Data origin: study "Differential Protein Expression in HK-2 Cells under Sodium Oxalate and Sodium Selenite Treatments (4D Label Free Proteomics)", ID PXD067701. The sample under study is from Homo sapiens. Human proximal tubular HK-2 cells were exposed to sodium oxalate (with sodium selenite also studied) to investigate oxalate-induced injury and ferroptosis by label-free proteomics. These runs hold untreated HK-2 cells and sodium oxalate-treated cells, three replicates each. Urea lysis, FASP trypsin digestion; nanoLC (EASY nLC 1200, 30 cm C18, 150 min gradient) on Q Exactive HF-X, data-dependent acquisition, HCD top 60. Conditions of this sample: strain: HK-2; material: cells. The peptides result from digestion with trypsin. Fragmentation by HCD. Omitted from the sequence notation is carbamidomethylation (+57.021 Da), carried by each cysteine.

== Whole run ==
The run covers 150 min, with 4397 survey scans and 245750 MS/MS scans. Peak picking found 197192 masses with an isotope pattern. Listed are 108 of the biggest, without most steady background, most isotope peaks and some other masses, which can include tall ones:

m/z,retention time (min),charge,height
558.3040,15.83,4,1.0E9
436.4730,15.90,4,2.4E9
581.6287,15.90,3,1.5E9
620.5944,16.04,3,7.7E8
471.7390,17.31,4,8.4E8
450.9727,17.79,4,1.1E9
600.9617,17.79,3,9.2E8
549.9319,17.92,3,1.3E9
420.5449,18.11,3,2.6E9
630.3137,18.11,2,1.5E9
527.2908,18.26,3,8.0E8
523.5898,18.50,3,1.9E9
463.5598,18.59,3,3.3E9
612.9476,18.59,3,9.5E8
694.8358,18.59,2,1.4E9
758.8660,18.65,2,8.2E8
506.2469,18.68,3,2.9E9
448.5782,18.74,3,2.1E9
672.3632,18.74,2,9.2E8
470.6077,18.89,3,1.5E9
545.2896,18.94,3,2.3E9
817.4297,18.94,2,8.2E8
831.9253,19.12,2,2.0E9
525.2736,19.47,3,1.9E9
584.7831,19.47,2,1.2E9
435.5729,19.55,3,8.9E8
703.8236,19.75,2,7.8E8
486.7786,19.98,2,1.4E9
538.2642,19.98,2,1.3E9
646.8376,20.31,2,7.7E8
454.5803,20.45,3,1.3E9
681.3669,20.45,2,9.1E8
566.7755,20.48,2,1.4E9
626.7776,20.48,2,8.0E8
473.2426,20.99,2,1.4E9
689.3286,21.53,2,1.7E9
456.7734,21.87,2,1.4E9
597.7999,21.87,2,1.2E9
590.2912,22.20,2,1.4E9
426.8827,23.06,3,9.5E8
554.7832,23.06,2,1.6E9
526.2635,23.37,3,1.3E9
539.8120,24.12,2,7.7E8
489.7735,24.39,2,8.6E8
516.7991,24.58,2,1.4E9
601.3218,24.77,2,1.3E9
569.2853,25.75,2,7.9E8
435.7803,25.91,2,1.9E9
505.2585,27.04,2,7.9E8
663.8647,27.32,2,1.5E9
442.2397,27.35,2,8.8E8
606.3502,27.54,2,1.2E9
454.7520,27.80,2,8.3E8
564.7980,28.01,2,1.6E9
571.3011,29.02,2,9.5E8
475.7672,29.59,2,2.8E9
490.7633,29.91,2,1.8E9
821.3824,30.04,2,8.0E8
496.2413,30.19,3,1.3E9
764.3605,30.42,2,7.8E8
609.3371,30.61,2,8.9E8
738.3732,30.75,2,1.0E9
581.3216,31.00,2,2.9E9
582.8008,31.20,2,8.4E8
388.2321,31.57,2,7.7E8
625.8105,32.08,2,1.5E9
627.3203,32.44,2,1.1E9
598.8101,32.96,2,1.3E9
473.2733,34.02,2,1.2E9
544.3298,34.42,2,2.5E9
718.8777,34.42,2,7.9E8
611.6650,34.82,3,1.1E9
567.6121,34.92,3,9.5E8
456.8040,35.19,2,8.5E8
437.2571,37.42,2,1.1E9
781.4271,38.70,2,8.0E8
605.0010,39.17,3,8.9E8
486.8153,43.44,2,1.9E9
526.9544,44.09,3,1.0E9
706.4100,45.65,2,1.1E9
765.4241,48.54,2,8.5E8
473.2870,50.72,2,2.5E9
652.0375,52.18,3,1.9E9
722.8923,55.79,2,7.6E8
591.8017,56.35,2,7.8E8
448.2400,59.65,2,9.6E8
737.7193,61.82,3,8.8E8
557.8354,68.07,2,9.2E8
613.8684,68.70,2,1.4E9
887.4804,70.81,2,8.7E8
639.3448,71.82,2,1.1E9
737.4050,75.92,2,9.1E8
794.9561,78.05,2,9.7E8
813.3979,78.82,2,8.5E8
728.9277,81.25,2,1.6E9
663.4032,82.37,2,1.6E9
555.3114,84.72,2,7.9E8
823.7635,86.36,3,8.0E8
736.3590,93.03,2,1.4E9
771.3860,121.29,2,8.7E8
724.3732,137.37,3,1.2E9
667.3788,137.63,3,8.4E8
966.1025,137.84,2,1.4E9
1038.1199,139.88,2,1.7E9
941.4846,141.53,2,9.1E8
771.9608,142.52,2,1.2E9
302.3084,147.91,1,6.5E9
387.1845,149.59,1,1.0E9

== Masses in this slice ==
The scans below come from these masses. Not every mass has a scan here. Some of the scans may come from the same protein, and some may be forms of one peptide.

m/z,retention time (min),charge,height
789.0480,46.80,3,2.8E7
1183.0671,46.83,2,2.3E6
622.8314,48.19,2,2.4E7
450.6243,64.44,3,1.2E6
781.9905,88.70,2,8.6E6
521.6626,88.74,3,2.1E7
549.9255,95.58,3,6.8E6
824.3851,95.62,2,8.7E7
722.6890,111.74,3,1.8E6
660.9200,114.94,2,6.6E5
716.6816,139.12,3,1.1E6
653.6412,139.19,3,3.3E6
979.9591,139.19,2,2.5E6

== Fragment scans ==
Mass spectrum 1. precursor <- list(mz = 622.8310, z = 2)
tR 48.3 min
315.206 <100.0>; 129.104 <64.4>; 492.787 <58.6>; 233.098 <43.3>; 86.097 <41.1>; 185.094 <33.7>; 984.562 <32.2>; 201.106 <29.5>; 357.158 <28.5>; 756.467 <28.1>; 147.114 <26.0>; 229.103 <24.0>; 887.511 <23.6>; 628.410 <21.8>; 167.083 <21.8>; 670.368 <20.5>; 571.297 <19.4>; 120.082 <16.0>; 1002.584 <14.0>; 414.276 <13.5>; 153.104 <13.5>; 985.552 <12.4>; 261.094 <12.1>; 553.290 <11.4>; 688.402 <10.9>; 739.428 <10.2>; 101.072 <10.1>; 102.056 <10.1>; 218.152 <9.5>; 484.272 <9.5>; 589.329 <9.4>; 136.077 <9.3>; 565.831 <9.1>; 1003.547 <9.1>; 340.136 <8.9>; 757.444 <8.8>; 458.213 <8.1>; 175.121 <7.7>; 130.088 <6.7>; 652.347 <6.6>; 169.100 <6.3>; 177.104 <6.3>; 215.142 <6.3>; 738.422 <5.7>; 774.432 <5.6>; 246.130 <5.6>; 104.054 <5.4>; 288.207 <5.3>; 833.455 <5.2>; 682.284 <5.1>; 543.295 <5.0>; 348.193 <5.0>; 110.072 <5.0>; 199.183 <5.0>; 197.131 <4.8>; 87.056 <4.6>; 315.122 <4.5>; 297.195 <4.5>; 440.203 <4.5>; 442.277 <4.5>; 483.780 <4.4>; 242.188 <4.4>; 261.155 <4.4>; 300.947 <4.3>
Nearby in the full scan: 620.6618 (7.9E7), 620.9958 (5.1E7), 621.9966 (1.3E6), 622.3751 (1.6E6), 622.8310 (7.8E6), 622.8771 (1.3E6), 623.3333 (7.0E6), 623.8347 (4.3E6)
Ion assignments: 147.11 (y1+ +K), 218.15 (y2+ +A), 315.21 (y3+ +P), 414.28 (y4+ +V), 628.41 (y6+ +TL), 756.47 (y7+ +Q), 887.51 (y8+ +M), 984.56 (y9+ +P), 492.79 (y9++), 261.09 (b2+ +EM), 129.10 (y1-H2O+), 130.09 (y1-NH3+), 297.20 (y3-H2O+), 483.78 (y9-H2O++), 484.27 (y9-NH3++), 340.14 (b3-H2O+), 102.06 (a1+), 233.10 (a2+), 169.10 (int PA), 197.13 (int VP), 201.11 (int MP-CO), 215.14 (int TL), 229.10 (int MP), 458.21 (int PMQT), 571.30 (int PMQTL), 670.37 (int PMQTLV), 86.10 (imm(L/I)), 101.07 (imm(Q)), 104.05 (imm(M))
Candidates:
1. EMPMQTLVPAK: very strong
Source protein: Prosaposin (PSAP, P07602)

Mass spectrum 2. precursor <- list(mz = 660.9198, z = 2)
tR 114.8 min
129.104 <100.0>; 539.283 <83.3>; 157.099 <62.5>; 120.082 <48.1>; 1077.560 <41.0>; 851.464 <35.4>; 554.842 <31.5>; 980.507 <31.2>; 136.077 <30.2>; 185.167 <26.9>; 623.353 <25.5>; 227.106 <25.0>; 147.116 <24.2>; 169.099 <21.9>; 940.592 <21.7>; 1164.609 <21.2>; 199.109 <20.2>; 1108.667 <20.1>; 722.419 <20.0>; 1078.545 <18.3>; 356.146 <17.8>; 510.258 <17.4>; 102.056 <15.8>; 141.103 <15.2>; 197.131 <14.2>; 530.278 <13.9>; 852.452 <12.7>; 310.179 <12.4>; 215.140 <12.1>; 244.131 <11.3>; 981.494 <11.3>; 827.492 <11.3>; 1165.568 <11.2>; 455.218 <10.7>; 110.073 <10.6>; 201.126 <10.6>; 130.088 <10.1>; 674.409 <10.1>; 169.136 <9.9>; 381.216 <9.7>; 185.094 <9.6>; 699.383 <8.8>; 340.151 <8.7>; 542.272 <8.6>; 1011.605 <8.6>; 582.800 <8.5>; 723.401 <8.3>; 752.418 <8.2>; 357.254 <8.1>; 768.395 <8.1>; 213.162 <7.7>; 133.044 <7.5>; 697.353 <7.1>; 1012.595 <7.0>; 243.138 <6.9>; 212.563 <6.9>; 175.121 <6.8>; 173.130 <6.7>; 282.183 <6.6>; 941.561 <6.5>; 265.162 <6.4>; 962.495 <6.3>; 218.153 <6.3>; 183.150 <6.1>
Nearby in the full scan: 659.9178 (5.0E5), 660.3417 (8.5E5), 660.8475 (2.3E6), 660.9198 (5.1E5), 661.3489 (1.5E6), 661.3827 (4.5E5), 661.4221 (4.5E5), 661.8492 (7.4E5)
Ion assignments: 147.12 (y1+ +K), 357.25 (y3+ +PI), 827.49 (y7+), 940.59 (y8+ +L), 1011.61 (y9+ +A), 1108.67 (y10+ +P), 554.84 (y10++), 213.16 (b2+ +VI), 129.10 (y1-H2O+), 130.09 (y1-NH3+), 185.17 (a2+), 102.06 (imm(E))
Candidates:
1. VIPALELVEPIK: moderate
Source protein: Prosaposin (PSAP, P07602), if the peptide is right

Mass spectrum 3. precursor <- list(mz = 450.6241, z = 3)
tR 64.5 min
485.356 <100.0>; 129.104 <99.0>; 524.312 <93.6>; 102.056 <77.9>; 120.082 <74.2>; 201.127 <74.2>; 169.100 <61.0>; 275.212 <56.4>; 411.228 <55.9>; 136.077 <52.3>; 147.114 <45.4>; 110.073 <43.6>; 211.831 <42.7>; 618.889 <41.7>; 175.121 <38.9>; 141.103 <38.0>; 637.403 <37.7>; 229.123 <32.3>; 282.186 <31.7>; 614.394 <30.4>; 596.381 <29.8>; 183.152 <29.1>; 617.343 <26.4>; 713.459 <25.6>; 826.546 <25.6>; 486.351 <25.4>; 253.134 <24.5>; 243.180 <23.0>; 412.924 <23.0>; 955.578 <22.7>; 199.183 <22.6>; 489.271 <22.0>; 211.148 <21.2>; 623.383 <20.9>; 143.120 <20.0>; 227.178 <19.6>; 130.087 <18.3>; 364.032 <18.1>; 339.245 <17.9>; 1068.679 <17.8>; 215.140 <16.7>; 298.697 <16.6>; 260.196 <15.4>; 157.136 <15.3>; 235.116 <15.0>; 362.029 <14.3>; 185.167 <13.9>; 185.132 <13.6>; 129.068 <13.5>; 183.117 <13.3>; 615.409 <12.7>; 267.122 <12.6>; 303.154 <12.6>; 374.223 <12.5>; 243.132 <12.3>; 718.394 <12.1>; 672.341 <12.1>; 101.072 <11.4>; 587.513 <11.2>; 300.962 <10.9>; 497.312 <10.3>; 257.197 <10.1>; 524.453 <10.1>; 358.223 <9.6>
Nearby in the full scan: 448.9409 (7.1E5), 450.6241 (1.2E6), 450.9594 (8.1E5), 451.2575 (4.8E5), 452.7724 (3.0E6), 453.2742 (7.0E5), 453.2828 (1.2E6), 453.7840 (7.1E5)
Ion assignments: 147.11 (y1+ +K), 275.21 (y2+ +K), 485.36 (y4+ +PI), 243.18 (y4++), 614.39 (y5+ +E), 713.46 (y6+ +V), 826.55 (y7+ +L), 955.58 (y8+ +E), 1068.68 (y9+ +L), 618.89 (y11++ +PA), 211.15 (b2+ +IP), 282.19 (b3+ +A), 524.31 (b5+ +LE), 637.40 (b6+ +L), 129.10 (y1-H2O+), 130.09 (y1-NH3+), 596.38 (y5-H2O+), 298.70 (y5-H2O++), 183.15 (a2+), 339.25 (int PIK), 411.23 (int PALE), 623.38 (int PALELV), 102.06 (imm(E))
Candidates:
1. IPALELVEPIKK: very strong
Source protein: Prosaposin (PSAP, P07602)

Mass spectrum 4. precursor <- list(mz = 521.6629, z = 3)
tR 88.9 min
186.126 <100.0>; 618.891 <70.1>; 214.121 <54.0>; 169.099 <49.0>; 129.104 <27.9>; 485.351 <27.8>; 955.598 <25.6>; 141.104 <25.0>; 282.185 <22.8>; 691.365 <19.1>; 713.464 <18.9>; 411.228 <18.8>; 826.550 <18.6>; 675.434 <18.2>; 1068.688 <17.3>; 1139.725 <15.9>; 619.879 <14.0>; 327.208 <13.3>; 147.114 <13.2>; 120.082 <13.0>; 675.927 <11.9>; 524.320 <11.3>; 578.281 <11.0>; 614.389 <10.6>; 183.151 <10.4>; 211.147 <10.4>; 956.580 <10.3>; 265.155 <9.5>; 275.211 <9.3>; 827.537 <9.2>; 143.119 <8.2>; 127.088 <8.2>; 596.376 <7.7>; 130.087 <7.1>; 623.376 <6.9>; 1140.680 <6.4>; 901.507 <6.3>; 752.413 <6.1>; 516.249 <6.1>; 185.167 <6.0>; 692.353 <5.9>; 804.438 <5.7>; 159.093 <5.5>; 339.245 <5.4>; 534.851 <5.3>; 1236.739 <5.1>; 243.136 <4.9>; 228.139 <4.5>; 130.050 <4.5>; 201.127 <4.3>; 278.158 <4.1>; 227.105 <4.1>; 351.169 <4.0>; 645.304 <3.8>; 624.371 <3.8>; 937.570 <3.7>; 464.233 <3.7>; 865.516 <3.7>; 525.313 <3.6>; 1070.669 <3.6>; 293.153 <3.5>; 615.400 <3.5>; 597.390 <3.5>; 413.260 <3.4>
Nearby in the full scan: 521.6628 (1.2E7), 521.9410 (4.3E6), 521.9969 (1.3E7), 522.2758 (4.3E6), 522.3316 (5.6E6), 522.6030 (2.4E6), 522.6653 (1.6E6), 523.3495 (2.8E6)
Compared with scan 3, this peptide measures about 213.12 Da heavier. The peaks in common include that scan's y2+, y4+, y5+, y6+, y7+, y8+, y9+ and y11++.
Ion assignments: 147.11 (y1+ +K), 275.21 (y2+ +K), 485.35 (y4+ +PI), 614.39 (y5+ +E), 713.46 (y6+ +V), 826.55 (y7+ +L), 955.60 (y8+ +E), 1068.69 (y9+ +L), 534.85 (y9++), 1139.73 (y10+ +A), 618.89 (y11++ +P), 675.43 (y12++ +I), 214.12 (b2+ +NV), 327.21 (b3+ +I), 129.10 (y1-H2O+), 130.09 (y1-NH3+), 596.38 (y5-H2O+), 937.57 (y8-H2O+), 186.13 (a2+), 141.10 (int PA-CO), 169.10 (int PA), 183.15 (int IP-CO), 211.15 (int IP), 227.11 (int EP), 243.14 (int LE), 282.19 (int IPA), 339.25 (int PIK), 411.23 (int PALE)
Candidates:
1. NVIPALELVEPIKK: very strong
Source protein: Prosaposin (PSAP, P07602)

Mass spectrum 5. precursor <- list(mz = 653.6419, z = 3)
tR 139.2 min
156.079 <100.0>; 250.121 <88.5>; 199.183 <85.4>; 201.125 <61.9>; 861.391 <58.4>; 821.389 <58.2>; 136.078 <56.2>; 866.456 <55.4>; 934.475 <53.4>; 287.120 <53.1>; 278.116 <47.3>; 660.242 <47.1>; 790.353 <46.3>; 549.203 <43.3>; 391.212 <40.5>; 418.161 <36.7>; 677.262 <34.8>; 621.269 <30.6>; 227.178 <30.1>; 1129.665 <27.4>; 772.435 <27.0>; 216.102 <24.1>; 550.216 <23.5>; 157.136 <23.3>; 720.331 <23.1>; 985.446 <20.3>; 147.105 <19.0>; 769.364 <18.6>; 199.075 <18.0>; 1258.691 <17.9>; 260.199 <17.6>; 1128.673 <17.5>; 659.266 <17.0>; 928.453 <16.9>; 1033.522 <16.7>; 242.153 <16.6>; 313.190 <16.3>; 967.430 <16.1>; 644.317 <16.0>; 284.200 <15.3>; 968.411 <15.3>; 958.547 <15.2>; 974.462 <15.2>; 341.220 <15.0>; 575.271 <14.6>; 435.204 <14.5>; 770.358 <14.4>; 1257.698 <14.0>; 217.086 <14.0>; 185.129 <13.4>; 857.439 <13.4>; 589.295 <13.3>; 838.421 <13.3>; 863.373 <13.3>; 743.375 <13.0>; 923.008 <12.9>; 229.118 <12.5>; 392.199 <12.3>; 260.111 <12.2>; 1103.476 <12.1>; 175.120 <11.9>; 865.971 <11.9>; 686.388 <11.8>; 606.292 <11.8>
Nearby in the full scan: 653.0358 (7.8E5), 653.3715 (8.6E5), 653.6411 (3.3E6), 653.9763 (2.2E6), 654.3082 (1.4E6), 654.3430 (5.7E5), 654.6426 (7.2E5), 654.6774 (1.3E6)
Ion assignments: 156.08 (y1+ +H), 287.12 (y2+ +M), 418.16 (y3+ +M), 549.20 (y4+ +M), 677.26 (y5+ +Q), 790.35 (y6+ +I), 861.39 (y7+ +A), 974.46 (y8+ +I), 278.12 (b2+ +NY), 606.29 (b5+ +ISQ), 769.36 (b6+ +Y), 985.45 (b8+ +SE), 660.24 (y5-NH3+), 967.43 (b8-H2O+), 968.41 (b8-NH3+), 250.12 (a2+), 313.19 (int AIQ), 136.08 (imm(Y))
Candidates:
1. NYISQYSEIAIQMMMH: very strong
Source protein: Prosaposin (PSAP, P07602)

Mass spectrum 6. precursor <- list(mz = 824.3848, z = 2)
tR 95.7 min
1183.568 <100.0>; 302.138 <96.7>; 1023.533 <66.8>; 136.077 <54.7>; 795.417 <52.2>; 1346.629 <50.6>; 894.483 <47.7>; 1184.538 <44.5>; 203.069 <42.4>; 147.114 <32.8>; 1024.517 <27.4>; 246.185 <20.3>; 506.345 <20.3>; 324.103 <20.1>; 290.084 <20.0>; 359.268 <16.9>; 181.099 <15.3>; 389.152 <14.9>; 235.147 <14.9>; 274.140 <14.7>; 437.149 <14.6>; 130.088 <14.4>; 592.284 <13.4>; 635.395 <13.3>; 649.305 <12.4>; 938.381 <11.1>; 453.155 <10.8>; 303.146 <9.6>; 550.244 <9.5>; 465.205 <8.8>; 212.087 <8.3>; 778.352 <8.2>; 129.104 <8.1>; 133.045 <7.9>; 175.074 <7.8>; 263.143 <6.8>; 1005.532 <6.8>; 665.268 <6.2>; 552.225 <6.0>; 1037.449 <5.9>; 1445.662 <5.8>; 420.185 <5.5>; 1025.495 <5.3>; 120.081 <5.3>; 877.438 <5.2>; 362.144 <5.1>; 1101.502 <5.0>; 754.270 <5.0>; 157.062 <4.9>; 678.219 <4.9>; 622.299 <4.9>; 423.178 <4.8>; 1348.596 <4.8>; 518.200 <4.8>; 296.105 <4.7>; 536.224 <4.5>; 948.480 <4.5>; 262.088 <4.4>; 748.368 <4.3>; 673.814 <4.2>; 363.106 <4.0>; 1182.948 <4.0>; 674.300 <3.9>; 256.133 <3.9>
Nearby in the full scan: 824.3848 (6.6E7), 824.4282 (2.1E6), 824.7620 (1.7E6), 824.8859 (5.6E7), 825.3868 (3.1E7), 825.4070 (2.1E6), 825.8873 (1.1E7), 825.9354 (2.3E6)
Ion assignments: 147.11 (y1+ +K), 246.19 (y2+ +V), 359.27 (y3+ +L), 506.35 (y4+ +F), 635.40 (y5+ +E), 795.42 (y6+ +C), 894.48 (y7+ +V), 1023.53 (y8+ +E), 1183.57 (y9+ +C), 592.28 (y9++), 1346.63 (y10+ +Y), 673.81 (y10++), 203.07 (b2+ +SD), 302.14 (b3+ +V), 465.21 (b4+ +Y), 754.27 (b6+ +CE), 129.10 (y1-H2O+), 130.09 (y1-NH3+), 1005.53 (y8-H2O+), 175.07 (a2+), 274.14 (a3+), 235.15 (int VY-CO), 262.09 (int CE-CO), 263.14 (int VY), 290.08 (int CE), 324.10 (int YC), 389.15 (int CEV), 518.20 (int EVCE), 536.22 (int VCEF), 120.08 (imm(F)), 133.05 (imm(C(cam))), 136.08 (imm(Y))
Candidates:
1. SDVYCEVCEFLVK: very strong
Source protein: Prosaposin (PSAP, P07602)

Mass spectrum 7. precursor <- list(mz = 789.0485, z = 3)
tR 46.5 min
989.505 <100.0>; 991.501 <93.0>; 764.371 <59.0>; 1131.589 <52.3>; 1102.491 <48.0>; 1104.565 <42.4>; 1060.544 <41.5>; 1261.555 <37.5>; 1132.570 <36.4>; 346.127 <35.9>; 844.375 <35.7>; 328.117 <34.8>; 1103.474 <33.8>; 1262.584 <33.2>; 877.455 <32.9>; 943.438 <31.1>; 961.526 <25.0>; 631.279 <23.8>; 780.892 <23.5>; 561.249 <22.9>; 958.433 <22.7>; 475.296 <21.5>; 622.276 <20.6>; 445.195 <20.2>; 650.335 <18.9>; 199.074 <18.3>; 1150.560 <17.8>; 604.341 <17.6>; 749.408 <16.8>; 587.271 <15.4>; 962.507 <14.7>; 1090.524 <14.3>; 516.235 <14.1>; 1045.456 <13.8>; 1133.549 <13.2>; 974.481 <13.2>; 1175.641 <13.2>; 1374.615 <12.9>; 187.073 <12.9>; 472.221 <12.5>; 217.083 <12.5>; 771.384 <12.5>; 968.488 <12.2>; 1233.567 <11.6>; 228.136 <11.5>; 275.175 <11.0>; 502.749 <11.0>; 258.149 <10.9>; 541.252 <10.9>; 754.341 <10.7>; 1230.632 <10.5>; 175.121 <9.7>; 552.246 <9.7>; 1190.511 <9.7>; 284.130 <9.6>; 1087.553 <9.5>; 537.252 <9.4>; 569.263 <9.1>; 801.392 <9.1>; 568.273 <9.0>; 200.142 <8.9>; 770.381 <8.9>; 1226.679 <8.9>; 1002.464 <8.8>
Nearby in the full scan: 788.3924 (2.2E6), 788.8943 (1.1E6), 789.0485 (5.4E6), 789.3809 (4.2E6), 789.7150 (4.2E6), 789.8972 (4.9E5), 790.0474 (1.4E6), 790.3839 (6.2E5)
Ion assignments: 275.18 (y2+ +QK), 475.30 (y4+ +SL), 604.34 (y5+ +E), 764.37 (y6+ +C), 877.46 (y7+ +L), 991.50 (y8+ +N), 1104.57 (y9+ +L), 1175.64 (y10+ +A), 187.07 (b2+ +GE), 561.25 (b5+ +MSR), 844.38 (b8+ +PGE), 943.44 (b9+ +V), 472.22 (b9++), 1103.47 (b10+ +C), 552.25 (b10++), 1190.51 (b11+ +S), 1261.56 (b12+ +A), 631.28 (b12++), 1374.62 (b13+ +L), 801.39 (b15++ +NL), 258.15 (y2-NH3+), 974.48 (y8-NH3+), 1087.55 (y9-NH3+), 622.28 (b12-H2O++), 284.13 (int PGE)
Candidates:
1. GEMSRPGEVCSALNLCESLQK: very strong
Source protein: Prosaposin (PSAP, P07602)
Apparently also in the isolation window: DTEVAAPWTEETVK, charge 2, m/z 788.39; its peaks: 217.08 (b2+), 346.13 (b3+), 516.24 (b5+), 587.27 (b6+), 989.51 (y8+), 1060.54 (y9+), 1131.59 (y10+)

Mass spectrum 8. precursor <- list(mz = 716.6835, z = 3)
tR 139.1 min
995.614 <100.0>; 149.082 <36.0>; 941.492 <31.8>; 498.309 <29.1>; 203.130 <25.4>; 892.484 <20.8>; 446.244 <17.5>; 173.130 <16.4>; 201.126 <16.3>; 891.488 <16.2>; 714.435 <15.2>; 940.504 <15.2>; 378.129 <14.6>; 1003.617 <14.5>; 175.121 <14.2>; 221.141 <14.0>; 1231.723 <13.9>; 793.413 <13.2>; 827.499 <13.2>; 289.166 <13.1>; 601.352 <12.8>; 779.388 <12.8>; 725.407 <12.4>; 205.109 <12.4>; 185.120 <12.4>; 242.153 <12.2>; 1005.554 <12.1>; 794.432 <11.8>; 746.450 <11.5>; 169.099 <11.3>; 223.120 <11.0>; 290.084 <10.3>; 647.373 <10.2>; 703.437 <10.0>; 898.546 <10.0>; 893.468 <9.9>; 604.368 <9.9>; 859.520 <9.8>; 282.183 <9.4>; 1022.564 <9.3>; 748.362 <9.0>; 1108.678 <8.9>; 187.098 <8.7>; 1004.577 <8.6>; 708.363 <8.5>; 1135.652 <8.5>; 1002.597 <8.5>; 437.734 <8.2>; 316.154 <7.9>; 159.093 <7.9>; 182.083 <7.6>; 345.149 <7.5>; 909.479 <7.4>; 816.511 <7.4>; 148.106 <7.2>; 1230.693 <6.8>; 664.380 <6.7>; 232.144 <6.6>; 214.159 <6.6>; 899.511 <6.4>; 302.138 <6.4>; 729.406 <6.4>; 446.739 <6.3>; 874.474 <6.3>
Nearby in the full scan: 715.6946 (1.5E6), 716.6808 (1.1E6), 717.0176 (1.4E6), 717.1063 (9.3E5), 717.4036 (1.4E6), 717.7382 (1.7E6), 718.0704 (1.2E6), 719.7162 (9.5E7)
Ion assignments: 647.37 (y5+), 746.45 (y6+ +V), 859.52 (y7+ +L), 1135.65 (y9+ +EF), 302.14 (b3+ +SDV), 729.41 (y6-NH3+)
Candidates:
1. SDVYCEVCEFLVKEVTK(carb): weak
Source protein: Prosaposin (PSAP, P07602), if the peptide is right

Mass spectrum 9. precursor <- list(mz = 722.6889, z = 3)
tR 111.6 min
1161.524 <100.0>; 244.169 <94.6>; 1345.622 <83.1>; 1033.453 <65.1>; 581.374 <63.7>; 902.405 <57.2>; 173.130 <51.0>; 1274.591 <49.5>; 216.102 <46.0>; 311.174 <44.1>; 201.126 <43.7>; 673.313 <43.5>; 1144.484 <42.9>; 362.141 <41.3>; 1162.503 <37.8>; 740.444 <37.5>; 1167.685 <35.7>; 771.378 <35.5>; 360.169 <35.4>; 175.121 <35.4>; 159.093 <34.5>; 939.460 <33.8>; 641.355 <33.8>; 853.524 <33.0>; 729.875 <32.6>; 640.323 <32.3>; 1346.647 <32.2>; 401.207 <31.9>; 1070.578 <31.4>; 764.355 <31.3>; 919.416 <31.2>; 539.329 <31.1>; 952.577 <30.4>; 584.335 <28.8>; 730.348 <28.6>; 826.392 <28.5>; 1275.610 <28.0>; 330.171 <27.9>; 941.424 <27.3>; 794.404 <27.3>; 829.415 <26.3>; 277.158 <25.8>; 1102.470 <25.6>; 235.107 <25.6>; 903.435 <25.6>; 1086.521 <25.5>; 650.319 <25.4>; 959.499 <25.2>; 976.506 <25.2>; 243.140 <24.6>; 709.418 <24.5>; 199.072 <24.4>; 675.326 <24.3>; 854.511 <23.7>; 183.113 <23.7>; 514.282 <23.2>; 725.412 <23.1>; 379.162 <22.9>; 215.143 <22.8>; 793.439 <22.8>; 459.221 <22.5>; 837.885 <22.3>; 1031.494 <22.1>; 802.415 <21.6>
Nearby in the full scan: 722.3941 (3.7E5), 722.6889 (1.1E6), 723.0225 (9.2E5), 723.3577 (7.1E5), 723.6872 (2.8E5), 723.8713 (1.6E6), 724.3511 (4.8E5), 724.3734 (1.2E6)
Ion assignments: 244.17 (y2+ +PK), 640.32 (y5+ +HMQ), 771.38 (y6+ +M), 902.41 (y7+ +M), 1033.45 (y8+ +M), 1161.52 (y9+ +Q), 1274.59 (y10+ +I), 1345.62 (y11+ +A), 673.31 (y11++), 837.89 (y14++ +SEI), 919.42 (y15++ +Y), 201.13 (b2+ +IS), 1144.48 (y9-NH3+), 183.11 (b2-H2O+), 311.17 (b3-H2O+), 173.13 (a2+), 379.16 (int SQY), 401.21 (int SEIA)
Candidates:
1. ISQYSEIAIQMMMHMQPK: very strong
Source protein: Prosaposin (PSAP, P07602)

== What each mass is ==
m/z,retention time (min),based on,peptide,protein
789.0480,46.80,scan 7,GEMSRPGEVCSALNLCESLQK,PSAP
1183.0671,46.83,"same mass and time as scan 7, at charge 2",GEMSRPGEVCSALNLCESLQK,PSAP
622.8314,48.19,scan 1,EMPMQTLVPAK,PSAP
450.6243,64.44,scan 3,IPALELVEPIKK,PSAP
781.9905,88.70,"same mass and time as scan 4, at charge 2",NVIPALELVEPIKK,PSAP
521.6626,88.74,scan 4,NVIPALELVEPIKK,PSAP
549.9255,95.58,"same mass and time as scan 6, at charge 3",SDVYCEVCEFLVK,PSAP
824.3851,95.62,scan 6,SDVYCEVCEFLVK,PSAP
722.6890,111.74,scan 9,ISQYSEIAIQMMMHMQPK,PSAP
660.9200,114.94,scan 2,VIPALELVEPIK (uncertain),"PSAP, if the peptide is right"
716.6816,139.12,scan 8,SDVYCEVCEFLVKEVTK(carb) (only a guess),"PSAP, if the peptide is right"
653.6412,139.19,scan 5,NYISQYSEIAIQMMMH,PSAP
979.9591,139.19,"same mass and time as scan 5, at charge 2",NYISQYSEIAIQMMMH,PSAP

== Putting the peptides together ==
- Scans 1, 3, 4, 5, 6, 7 and 9: 7 peptides of Prosaposin (PSAP, P07602). These scans cover residues 123-143, 243-262, 276-286, 291-304 and 311-323 of its 524 residues. Scans 2 and 8 may belong here too.